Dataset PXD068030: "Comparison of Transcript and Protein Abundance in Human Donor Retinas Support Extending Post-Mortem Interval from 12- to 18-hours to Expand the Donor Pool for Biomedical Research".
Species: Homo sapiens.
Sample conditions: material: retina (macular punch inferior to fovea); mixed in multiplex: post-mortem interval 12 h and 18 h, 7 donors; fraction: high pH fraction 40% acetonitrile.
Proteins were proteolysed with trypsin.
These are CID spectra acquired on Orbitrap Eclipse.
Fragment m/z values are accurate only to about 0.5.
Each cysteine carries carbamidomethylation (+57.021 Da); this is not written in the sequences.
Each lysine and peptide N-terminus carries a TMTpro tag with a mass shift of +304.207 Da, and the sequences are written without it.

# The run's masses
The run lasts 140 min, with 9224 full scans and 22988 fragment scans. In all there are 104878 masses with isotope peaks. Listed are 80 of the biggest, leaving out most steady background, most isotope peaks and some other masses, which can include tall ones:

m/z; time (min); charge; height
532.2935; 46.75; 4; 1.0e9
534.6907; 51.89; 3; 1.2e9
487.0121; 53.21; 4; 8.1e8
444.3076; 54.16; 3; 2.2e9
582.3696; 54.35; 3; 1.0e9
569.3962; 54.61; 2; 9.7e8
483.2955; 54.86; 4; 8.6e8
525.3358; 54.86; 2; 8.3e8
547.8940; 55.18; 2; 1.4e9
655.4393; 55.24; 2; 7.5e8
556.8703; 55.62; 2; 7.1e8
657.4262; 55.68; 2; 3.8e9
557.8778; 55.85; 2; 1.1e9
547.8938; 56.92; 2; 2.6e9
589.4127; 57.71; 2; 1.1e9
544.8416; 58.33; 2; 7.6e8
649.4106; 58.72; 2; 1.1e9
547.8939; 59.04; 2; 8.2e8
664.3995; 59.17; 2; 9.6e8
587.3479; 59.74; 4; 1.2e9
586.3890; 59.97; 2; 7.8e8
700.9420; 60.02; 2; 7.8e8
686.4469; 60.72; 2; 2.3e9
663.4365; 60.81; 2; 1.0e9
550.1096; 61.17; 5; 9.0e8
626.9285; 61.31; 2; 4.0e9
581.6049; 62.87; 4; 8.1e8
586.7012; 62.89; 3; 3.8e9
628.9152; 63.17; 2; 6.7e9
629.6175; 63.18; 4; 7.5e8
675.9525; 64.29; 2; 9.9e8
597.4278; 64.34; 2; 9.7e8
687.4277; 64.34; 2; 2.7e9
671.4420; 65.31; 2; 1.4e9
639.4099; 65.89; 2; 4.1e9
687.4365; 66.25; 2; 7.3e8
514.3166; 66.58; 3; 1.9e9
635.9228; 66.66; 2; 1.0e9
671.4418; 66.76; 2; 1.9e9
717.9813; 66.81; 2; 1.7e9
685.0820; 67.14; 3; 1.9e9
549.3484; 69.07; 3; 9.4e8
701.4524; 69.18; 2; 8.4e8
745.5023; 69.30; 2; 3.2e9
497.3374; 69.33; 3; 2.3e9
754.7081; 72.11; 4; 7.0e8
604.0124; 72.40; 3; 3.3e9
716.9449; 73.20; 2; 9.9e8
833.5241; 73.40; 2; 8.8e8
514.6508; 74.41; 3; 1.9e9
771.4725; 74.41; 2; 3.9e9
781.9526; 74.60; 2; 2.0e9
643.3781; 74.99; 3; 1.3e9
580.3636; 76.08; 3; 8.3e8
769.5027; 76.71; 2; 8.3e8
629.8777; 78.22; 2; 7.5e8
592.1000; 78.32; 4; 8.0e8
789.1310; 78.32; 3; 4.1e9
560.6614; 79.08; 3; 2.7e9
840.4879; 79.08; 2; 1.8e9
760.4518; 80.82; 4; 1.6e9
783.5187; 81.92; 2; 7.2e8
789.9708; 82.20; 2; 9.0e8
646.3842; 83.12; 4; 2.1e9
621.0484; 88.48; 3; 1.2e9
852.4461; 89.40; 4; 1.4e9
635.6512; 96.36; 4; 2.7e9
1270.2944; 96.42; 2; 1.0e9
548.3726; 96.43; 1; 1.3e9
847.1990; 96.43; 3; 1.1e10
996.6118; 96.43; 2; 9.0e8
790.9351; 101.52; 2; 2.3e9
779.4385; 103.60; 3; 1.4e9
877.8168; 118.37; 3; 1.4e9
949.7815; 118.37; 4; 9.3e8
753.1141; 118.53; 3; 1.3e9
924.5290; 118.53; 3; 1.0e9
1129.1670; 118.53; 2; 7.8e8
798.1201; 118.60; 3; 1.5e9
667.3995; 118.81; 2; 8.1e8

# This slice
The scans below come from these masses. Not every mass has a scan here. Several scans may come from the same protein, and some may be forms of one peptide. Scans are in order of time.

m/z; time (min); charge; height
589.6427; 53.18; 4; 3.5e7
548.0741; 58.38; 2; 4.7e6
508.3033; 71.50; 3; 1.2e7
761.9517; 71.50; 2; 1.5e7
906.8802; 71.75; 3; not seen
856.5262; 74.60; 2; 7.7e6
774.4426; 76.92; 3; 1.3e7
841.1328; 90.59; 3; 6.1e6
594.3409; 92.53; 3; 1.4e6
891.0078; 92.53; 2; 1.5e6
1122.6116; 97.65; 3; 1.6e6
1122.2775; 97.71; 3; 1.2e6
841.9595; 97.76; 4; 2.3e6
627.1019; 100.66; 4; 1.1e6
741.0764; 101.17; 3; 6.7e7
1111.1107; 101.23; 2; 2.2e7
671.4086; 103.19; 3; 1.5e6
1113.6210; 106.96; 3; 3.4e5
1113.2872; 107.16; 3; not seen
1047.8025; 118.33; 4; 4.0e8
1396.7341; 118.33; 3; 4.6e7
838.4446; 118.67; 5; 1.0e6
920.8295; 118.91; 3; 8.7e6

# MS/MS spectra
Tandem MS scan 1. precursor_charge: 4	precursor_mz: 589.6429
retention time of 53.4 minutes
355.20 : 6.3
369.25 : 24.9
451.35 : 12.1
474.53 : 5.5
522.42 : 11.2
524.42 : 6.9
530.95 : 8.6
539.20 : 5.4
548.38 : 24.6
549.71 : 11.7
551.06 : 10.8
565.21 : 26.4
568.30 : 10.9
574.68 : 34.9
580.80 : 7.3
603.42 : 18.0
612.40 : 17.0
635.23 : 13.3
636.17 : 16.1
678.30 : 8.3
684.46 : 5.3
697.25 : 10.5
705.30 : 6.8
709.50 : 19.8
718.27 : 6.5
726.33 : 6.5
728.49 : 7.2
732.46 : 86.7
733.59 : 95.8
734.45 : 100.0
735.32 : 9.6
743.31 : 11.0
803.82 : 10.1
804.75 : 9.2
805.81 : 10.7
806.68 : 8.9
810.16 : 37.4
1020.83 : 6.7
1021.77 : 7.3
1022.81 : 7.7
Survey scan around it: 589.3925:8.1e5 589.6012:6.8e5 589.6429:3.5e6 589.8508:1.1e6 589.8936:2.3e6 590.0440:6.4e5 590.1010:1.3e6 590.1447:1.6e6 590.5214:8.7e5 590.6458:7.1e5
Peak annotations:
451.35 → y1
548.38 → y2
705.30 → y7^2
810.16 → y9^2
369.25 → b1^2
474.53 → b3^2
530.95 → b4^2
709.50 → a1
Plausible peptides:
1. KPILDVTKPK [high, 95%]

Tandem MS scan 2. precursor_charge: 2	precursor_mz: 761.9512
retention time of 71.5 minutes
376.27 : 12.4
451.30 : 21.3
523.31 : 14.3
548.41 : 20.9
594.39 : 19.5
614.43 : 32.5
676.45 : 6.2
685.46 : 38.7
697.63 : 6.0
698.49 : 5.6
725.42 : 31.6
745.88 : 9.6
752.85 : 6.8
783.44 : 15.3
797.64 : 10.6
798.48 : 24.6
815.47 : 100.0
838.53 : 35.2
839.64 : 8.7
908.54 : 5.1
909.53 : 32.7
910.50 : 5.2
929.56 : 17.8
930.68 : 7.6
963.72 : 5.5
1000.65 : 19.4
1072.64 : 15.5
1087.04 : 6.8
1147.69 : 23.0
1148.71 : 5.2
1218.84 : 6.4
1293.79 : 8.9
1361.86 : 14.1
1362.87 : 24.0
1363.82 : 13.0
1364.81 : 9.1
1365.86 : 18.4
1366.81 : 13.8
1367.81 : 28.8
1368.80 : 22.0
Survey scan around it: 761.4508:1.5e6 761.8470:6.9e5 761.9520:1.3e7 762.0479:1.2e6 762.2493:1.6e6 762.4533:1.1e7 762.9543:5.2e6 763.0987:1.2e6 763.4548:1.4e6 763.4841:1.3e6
Peak annotations:
451.30 → y1
614.43 → y2
685.46 → y3
798.48 → y4
929.56 → y5
1000.65 → y6
1147.69 → y7
376.27 → b1
523.31 → b2
594.39 → b3
725.42 → b4
838.53 → b5
909.53 → b6
1072.64 → b7
752.85 → prec-18^2
839.64 → b5 iso1
910.50 → b6 iso1
930.68 → y5 iso1
1148.71 → y7 iso1
Plausible peptides:
1. AFAMIAYK [very high, 99%]

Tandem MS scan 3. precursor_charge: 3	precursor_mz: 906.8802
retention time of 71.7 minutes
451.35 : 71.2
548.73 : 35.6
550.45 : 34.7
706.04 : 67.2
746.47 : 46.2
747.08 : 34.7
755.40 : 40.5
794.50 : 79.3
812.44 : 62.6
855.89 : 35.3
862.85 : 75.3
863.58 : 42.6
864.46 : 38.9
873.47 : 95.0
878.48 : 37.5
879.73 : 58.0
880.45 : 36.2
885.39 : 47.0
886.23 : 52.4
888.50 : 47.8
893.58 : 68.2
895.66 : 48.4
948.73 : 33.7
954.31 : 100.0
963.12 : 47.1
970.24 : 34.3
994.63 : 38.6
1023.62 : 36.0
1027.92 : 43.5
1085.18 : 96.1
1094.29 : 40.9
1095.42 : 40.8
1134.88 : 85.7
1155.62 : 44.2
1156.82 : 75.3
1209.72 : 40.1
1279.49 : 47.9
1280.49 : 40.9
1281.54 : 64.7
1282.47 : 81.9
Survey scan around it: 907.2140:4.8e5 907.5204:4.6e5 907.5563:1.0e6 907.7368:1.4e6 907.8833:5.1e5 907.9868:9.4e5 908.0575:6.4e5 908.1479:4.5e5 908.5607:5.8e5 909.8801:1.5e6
Peak annotations:
451.35 → y1
550.45 → y2
794.50 → y4
893.58 → y5
994.63 → y6
1209.72 → y8
706.04 → b8^2
963.12 → b13^2
1027.92 → b14^2
1085.18 → b15^2
1134.88 → b16^2
755.40 → y11^2 or b9^2
812.44 → b10^2 or y13^2
Plausible peptides:
1. KIFVGGLSVNTTVEDVK [very high, 99%]

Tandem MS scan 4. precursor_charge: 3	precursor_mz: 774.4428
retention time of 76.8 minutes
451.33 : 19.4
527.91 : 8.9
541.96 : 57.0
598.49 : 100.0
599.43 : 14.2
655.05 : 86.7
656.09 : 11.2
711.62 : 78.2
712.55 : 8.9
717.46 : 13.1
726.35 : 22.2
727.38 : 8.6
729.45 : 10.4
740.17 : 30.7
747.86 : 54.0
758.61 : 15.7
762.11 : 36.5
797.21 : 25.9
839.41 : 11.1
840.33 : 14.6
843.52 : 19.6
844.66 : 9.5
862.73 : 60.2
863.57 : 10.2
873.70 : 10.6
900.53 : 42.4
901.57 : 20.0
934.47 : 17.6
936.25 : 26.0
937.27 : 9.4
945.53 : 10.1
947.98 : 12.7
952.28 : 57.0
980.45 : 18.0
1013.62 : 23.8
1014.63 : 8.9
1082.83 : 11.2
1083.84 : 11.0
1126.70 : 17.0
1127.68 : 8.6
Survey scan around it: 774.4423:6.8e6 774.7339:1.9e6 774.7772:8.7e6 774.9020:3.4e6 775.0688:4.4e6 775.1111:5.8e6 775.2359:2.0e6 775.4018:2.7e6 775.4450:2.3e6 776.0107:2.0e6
Peak annotations:
451.33 → y1
729.45 → y3
843.52 → y4
900.53 → y5
1013.62 → y6
1126.70 → y7
717.46 → b4
945.53 → b6
541.96 → b7^2
655.05 → b9^2
711.62 → b10^2
740.17 → b11^2
797.21 → b12^2
862.73 → b13^2
936.25 → b14^2
598.49 → y2 or b8^2
844.66 → y4 iso1
901.57 → y5 iso1
1014.63 → y6 iso1
1127.68 → y7 iso1
Plausible peptides:
1. QVGQPMHIIIGNMFK [very high, 99%]

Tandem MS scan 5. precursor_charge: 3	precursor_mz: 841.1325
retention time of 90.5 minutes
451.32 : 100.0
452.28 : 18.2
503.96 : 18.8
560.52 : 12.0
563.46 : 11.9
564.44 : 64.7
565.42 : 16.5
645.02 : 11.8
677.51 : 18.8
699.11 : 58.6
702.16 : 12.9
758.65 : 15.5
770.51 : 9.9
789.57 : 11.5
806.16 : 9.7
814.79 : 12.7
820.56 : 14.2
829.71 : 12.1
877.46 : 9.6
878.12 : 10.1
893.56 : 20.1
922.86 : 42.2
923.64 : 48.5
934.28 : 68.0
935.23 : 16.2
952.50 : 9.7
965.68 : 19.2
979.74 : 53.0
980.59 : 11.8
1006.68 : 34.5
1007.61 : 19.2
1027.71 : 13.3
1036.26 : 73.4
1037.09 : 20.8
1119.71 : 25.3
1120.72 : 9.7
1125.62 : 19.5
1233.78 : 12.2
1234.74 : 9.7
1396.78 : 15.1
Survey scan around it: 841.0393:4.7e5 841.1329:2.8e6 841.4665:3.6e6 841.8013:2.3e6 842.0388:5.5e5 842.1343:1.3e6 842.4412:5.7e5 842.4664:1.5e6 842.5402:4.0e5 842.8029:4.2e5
Peak annotations:
451.32 → y1
564.44 → y2
677.51 → y3
965.68 → y5
1125.62 → y6
563.46 → y6^2
645.02 → y7^2
702.16 → y8^2
758.65 → y9^2
814.79 → y10^2
893.56 → b5
1006.68 → b6
503.96 → b6^2
1119.71 → b7
560.52 → b7^2
1233.78 → b8
1396.78 → b9
699.11 → b9^2
922.86 → b12^2
979.74 → b13^2
1036.26 → b14^2
820.56 → y4-17
1007.61 → b6 iso1
1120.72 → b7 iso1
1234.74 → b8 iso1
Plausible peptides:
1. M[Oxidation]INTLILNYCQCLLK [very high, 99%]

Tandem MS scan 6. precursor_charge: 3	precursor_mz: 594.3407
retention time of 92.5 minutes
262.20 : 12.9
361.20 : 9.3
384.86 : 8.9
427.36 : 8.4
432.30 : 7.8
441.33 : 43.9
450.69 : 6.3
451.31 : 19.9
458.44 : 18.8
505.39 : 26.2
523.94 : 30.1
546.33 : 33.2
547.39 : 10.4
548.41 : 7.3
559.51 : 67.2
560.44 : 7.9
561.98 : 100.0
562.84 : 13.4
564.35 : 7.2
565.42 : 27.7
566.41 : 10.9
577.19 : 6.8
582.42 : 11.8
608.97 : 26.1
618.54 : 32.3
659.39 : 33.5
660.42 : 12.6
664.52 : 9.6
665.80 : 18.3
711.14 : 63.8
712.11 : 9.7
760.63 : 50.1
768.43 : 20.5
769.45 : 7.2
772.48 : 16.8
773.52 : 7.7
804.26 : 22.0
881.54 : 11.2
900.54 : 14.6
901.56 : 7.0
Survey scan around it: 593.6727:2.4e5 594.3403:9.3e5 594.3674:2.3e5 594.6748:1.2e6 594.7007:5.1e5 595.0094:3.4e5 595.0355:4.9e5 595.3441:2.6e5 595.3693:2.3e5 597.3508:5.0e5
Peak annotations:
262.20 → y2
361.20 → y3
432.30 → y4
546.33 → y5
659.39 → y6
772.48 → y7
900.54 → y8
450.69 → y8^2
564.35 → b2
768.43 → b4
384.86 → b4^2
881.54 → b5
441.33 → b5^2
505.39 → b6^2
561.98 → b7^2
618.54 → b8^2
711.14 → b10^2
760.63 → b11^2
804.26 → b12^2
547.39 → y5 iso1
660.42 → y6 iso1
769.45 → b4 iso1
773.52 → y7 iso1
901.56 → y8 iso1
Plausible peptides:
1. VCFGIQLLNAVSR [very high, 99%]

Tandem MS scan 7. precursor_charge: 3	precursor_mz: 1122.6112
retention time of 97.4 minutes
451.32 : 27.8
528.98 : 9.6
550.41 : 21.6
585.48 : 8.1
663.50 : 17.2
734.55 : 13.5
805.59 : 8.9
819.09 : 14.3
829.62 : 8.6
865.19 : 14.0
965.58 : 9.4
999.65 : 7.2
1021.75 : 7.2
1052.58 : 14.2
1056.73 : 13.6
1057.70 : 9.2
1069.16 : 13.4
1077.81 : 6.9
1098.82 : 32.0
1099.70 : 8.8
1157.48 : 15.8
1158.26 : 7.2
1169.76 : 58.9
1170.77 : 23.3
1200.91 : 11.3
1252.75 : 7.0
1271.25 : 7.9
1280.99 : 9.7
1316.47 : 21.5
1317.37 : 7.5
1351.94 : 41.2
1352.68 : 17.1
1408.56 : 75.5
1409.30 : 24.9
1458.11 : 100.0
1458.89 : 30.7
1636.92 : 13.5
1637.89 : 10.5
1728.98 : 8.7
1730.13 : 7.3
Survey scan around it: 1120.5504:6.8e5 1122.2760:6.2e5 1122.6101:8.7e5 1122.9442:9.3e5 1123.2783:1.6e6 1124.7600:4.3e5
Peak annotations:
451.32 → y1
550.41 → y2
663.50 → y3
734.55 → y4
805.59 → y5
965.58 → y6
1052.58 → y7
1252.75 → y9
1636.92 → y13
819.09 → y13^2
1098.82 → y18^2
999.65 → b6
1056.73 → b7
528.98 → b7^2
1169.76 → b8
585.48 → b8^2
829.62 → b12^2
1728.98 → b13
865.19 → b13^2
1021.75 → b16^2
1157.48 → b19^2
1200.91 → b20^2
1280.99 → b21^2
1316.47 → b22^2
1351.94 → b23^2
1408.56 → b24^2
1458.11 → b25^2
1057.70 → b7 iso1
1170.77 → b8 iso1
1637.89 → y13 iso1
1730.13 → b13 iso1
Plausible peptides:
1. HLLSLMGIPYLDAPSEAEASCAALVK isolated at M+1 [very high, 99%]

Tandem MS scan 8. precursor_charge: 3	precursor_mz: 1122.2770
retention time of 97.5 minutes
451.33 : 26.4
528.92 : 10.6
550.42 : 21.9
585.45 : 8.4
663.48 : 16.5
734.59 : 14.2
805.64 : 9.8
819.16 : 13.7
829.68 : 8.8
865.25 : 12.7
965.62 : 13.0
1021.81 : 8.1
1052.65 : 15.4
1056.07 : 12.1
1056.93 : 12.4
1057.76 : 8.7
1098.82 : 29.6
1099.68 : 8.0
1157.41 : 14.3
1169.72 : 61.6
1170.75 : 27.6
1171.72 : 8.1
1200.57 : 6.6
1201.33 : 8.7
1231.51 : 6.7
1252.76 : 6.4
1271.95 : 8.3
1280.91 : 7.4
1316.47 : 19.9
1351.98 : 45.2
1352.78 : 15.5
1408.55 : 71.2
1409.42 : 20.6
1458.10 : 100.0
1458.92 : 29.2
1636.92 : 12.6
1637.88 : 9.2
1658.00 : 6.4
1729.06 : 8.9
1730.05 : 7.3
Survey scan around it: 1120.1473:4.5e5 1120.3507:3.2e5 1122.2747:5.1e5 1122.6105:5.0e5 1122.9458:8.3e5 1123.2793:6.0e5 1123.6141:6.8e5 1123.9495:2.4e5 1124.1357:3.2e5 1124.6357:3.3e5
Peak annotations:
451.33 → y1
550.42 → y2
663.48 → y3
734.59 → y4
805.64 → y5
965.62 → y6
1052.65 → y7
1252.76 → y9
1636.92 → y13
819.16 → y13^2
1098.82 → y18^2
528.92 → b7^2
1169.72 → b8
585.45 → b8^2
1658.00 → b12
829.68 → b12^2
1729.06 → b13
865.25 → b13^2
1021.81 → b16^2
1056.93 → b17^2
1157.41 → b19^2
1200.57 → b20^2
1280.91 → b21^2
1316.47 → b22^2
1351.98 → b23^2
1408.55 → b24^2
1458.10 → b25^2
1271.95 → b21-18^2
1170.75 → b8 iso1
1637.88 → y13 iso1
1730.05 → b13 iso1
Plausible peptides:
1. HLLSLMGIPYLDAPSEAEASCAALVK [very high, 99%]

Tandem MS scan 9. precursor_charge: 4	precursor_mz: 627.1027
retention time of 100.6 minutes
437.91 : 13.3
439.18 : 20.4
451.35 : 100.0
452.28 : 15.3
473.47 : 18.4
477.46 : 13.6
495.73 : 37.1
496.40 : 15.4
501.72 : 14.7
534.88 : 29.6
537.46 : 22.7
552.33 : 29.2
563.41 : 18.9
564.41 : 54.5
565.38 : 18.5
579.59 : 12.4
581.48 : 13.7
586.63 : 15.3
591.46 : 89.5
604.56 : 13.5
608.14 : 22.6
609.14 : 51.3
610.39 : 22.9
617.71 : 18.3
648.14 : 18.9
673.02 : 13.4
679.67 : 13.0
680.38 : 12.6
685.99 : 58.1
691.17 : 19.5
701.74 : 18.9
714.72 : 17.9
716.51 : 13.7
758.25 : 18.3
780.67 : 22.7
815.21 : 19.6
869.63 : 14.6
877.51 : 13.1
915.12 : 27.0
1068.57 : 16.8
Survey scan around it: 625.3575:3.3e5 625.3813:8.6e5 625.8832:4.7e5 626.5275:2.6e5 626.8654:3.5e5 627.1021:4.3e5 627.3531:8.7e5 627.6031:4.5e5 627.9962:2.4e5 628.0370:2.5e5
Relative to scan 5, the neutral mass is about 15.99 Da lighter. The peaks in common include scan 5's y1, y2, y6^2, y8^2 and y10^2. Moved by the same mass, divided by the ion's charge: that scan's b5 to 877.51, b7^2 to 552.33, b9^2 to 691.17, b12^2 to 915.12.
Peak annotations:
451.35 → y1
564.41 → y2
563.41 → y6^2
701.74 → y8^2
815.21 → y10^2
877.51 → b5
552.33 → b7^2
609.14 → b8^2
691.17 → b9^2
915.12 → b12^2
452.28 → y1 iso1
565.38 → y2 iso1
Plausible peptides:
1. MINTLILNYCQCLLK [high, 90%]

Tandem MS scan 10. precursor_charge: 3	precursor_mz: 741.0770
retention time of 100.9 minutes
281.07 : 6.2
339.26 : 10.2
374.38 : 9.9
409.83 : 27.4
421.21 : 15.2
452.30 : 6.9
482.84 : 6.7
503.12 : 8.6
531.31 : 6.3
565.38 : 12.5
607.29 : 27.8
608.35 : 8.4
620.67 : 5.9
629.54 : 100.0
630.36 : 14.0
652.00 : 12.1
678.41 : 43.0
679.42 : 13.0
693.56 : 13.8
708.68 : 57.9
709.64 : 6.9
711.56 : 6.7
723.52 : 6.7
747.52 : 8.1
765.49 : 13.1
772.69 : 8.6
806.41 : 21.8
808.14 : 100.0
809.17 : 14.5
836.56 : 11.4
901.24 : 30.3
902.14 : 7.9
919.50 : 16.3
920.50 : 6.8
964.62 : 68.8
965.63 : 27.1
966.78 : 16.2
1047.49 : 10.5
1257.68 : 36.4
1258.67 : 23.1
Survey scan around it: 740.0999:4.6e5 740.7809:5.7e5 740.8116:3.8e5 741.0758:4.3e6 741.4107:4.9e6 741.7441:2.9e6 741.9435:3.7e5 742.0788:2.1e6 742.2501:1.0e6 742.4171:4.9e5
Peak annotations:
421.21 → y3
607.29 → y4
806.41 → y6
919.50 → y7
1047.49 → y8
1257.68 → y10
629.54 → y10^2
693.56 → y11^2
452.30 → b1
565.38 → b2
765.49 → b4
836.56 → b5
964.62 → b6
482.84 → b6^2
531.31 → b7^2
652.00 → b9^2
708.68 → b10^2
808.14 → b12^2
901.24 → b13^2
747.52 → b4-18
678.41 → y5 or b3
772.69 → b11^2 or y13^2
608.35 → y4 iso1
920.50 → y7 iso1
965.63 → b6 iso1
1258.67 → y10 iso1
Plausible peptides:
1. FLLSAQPLQLQAWMDR [very high, 99%]

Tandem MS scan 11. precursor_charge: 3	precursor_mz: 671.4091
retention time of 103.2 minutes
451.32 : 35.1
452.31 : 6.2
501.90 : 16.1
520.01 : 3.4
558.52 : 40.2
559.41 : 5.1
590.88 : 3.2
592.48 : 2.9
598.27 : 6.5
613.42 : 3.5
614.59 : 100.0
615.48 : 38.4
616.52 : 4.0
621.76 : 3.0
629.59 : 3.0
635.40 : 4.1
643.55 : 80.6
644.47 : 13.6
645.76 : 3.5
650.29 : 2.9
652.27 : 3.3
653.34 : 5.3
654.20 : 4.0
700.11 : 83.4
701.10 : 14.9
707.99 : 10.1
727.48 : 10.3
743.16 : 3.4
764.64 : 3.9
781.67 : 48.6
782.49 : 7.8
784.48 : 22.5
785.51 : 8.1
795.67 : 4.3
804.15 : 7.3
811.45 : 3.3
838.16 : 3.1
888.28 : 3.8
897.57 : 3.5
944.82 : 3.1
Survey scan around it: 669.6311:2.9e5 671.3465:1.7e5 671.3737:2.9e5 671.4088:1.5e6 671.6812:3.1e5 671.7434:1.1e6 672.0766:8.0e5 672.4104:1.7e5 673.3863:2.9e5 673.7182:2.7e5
Peak annotations:
451.32 → y1
727.48 → y3
784.48 → y4
897.57 → y5
501.90 → b7^2
558.52 → b8^2
643.55 → b10^2
700.11 → b11^2
781.67 → b12^2
614.59 → b9^2 or y2
452.31 → y1 iso1
785.51 → y4 iso1
Plausible peptides:
1. EPAVLMGILGIYK [very high, 99%]

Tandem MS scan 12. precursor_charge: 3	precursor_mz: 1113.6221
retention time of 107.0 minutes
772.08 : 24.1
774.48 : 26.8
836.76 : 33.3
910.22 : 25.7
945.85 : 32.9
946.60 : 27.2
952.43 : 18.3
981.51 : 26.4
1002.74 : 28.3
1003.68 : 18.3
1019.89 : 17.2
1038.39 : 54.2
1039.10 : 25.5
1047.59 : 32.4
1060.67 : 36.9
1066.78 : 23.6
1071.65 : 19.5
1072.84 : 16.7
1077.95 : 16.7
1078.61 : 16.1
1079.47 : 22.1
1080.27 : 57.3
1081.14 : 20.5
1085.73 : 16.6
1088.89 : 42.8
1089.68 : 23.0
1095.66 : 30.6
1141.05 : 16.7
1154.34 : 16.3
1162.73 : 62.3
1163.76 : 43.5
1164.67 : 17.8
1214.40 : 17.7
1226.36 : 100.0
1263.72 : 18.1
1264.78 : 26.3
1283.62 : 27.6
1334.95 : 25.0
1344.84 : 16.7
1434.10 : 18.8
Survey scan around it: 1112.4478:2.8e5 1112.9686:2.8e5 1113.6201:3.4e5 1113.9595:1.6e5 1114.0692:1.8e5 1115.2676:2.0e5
Peak annotations:
952.43 → y6
1162.73 → y8
1263.72 → y9
1334.95 → y10
1047.59 → y17^2
774.48 → b4
772.08 → b10^2
836.76 → b11^2
910.22 → b12^2
945.85 → b13^2
1002.74 → b14^2
1038.39 → b15^2
1088.89 → b16^2
1079.47 → b6-18 or b16-18^2
1163.76 → y8 iso1
Plausible peptides:
1. QILDWHFANLEFANATPLSTLSLK isolated at M+1 [high, 85%]
2. none of these [very low, 15%]

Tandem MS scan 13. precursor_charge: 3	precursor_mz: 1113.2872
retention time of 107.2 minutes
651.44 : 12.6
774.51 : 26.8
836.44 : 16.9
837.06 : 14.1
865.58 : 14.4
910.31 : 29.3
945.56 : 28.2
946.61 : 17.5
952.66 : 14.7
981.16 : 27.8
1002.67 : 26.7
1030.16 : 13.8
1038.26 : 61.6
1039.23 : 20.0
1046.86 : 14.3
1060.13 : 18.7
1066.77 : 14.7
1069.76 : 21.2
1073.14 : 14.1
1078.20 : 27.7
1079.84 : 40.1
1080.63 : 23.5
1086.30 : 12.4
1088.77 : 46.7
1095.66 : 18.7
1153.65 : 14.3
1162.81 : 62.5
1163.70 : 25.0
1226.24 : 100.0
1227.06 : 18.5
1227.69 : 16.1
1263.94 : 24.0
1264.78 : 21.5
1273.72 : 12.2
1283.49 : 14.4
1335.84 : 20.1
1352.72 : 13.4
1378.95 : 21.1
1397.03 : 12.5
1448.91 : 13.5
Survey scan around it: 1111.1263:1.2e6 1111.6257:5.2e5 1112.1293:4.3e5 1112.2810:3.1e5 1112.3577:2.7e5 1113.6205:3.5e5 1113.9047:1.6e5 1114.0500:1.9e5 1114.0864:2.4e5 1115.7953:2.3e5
Peak annotations:
651.44 → y3
865.58 → y5
952.66 → y6
1162.81 → y8
1263.94 → y9
1448.91 → y11
1397.03 → y22^2
774.51 → b4
836.44 → b11^2
910.31 → b12^2
945.56 → b13^2
1002.67 → b14^2
1038.26 → b15^2
1088.77 → b16^2
1227.69 → b7-17
1378.95 → b22-18^2
1079.84 → b16-18^2 or b6-18
1163.70 → y8 iso1
1264.78 → y9 iso1
Plausible peptides:
1. QILDWHFANLEFANATPLSTLSLK [high, 90%]

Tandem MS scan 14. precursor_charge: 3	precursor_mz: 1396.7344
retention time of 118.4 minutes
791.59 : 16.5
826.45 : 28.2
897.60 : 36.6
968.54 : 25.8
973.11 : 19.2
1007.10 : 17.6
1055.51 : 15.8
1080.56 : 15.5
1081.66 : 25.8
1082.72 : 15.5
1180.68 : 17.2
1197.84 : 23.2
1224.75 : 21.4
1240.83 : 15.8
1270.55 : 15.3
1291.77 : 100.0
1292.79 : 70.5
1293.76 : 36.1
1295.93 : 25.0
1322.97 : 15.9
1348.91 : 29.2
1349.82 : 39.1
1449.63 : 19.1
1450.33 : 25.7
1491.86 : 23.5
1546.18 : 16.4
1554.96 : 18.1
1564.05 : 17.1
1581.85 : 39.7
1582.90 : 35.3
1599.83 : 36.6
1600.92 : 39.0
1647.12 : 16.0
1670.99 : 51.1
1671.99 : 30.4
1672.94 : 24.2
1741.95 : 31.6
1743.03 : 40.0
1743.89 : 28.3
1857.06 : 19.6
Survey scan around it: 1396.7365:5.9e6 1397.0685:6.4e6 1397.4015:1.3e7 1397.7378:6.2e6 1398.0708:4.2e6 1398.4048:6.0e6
Peak annotations:
826.45 → y4
897.60 → y5
968.54 → y6
1081.66 → y7
1291.77 → y9
1491.86 → y11
1599.83 → b11
1670.99 → b12
1741.95 → b13
1449.63 → b24^2
1581.85 → b11-18
1082.72 → y7 iso1
1292.79 → y9 iso1
1582.90 → b11-18 iso1
1600.92 → b11 iso1
1671.99 → b12 iso1
1743.03 → b13 iso1
Plausible peptides:
1. TVFIQEFTETVAANSSFSQSFAVTPILAASCQK [high, 90%]

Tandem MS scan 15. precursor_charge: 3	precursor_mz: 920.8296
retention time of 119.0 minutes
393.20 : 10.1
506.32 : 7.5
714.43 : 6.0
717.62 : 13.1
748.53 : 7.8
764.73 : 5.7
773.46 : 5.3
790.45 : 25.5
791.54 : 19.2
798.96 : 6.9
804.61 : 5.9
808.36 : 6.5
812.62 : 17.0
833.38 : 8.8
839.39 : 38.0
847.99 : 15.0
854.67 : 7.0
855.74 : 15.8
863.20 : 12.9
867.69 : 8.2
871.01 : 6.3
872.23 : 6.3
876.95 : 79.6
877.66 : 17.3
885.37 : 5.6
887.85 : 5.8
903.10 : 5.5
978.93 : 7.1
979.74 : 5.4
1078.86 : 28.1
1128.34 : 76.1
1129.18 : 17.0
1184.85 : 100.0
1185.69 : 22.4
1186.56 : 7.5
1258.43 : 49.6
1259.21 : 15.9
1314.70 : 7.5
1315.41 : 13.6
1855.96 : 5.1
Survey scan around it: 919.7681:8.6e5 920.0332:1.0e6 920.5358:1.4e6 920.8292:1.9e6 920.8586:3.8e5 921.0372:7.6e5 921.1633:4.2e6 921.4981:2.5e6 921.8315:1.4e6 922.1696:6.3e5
Peak annotations:
393.20 → y3
506.32 → y4
714.43 → b9^2
764.73 → b10^2
872.23 → b12^2
1855.96 → b13
978.93 → b14^2
1078.86 → b16^2
1128.34 → b17^2
1184.85 → b18^2
1258.43 → b19^2
1314.70 → b20^2
812.62 → b11-18^2
863.20 → b12-18^2
Plausible peptides:
1. LDTLCDLYETLTITQAVIFLN [low, 40%]
2. LDTLCDLYETLTITQAVIFIN [very low, 20%]
3. none of these [low, 40%]

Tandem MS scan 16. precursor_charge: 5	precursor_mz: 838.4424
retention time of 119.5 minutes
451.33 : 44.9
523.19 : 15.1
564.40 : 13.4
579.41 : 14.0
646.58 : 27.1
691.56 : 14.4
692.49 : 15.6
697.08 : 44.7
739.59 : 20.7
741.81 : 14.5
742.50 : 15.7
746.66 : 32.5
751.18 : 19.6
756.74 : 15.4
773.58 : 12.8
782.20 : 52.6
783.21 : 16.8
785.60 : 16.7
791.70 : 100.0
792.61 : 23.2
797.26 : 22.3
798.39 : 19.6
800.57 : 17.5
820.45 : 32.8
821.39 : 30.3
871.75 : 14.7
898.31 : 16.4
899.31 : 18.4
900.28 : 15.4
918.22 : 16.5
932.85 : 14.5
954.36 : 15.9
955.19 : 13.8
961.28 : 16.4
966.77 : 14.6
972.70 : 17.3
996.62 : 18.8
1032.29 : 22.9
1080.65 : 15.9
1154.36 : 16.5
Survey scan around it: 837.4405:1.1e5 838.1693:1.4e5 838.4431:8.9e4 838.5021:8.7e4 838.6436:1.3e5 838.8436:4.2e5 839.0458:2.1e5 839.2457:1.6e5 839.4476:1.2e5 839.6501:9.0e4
Peak annotations:
451.33 → y1
579.41 → y2
739.59 → y3
646.58 → y9^2
697.08 → y10^2
746.66 → y11^2
782.20 → y12^2
Plausible peptides:
1. TVFIQEFTETVAANSSFSQSFAVTPILAASCQK [high, 90%]

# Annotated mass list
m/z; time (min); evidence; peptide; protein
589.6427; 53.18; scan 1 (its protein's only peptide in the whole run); KPILDVTKPK; LZTFL1 (rests on one peptide)
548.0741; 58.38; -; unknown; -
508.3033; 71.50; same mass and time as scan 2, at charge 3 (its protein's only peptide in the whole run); AFAMIAYK; PCBP3 (rests on one peptide)
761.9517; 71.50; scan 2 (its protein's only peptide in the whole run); AFAMIAYK; PCBP3 (rests on one peptide)
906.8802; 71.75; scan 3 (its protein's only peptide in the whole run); KIFVGGLSVNTTVEDVK; MSI1 (rests on one peptide)
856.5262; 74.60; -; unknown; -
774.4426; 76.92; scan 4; QVGQPMHIIIGNMFK; AIPL1
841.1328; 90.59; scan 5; M[Oxidation]INTLILNYCQCLLK; AIPL1
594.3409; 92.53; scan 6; VCFGIQLLNAVSR; MGLL
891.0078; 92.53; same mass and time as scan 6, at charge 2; VCFGIQLLNAVSR; MGLL
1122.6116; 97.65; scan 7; HLLSLMGIPYLDAPSEAEASCAALVK isolated at M+1; FEN1
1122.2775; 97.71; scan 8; HLLSLMGIPYLDAPSEAEASCAALVK; FEN1
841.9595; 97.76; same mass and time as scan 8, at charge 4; HLLSLMGIPYLDAPSEAEASCAALVK; FEN1
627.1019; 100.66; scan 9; MINTLILNYCQCLLK; AIPL1
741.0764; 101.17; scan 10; FLLSAQPLQLQAWMDR; ARR3
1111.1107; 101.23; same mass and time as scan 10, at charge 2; FLLSAQPLQLQAWMDR; ARR3
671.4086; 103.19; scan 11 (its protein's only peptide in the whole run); EPAVLMGILGIYK; SCYL2 (rests on one peptide)
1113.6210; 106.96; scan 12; QILDWHFANLEFANATPLSTLSLK isolated at M+1; KDM1A
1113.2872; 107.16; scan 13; QILDWHFANLEFANATPLSTLSLK; KDM1A
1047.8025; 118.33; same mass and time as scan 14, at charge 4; TVFIQEFTETVAANSSFSQSFAVTPILAASCQK; ARR3
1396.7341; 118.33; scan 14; TVFIQEFTETVAANSSFSQSFAVTPILAASCQK; ARR3
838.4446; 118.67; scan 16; TVFIQEFTETVAANSSFSQSFAVTPILAASCQK; ARR3
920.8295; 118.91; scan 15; LDTLCDLYETLTITQAVIFLN (only a guess); EIF4A2 (or a close relative), if the peptide is right

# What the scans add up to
- Scans 4, 5 and 9: 2 peptides of Aryl-hydrocarbon-interacting protein-like 1 (AIPL1, Q9NZN9). These scans cover residues 54-68 and 228-242 of its 384 residues.
- Scans 10, 14 and 16: 2 peptides of Arrestin-C (ARR3, P36575). These scans cover residues 187-202 and 249-281 of its 388 residues.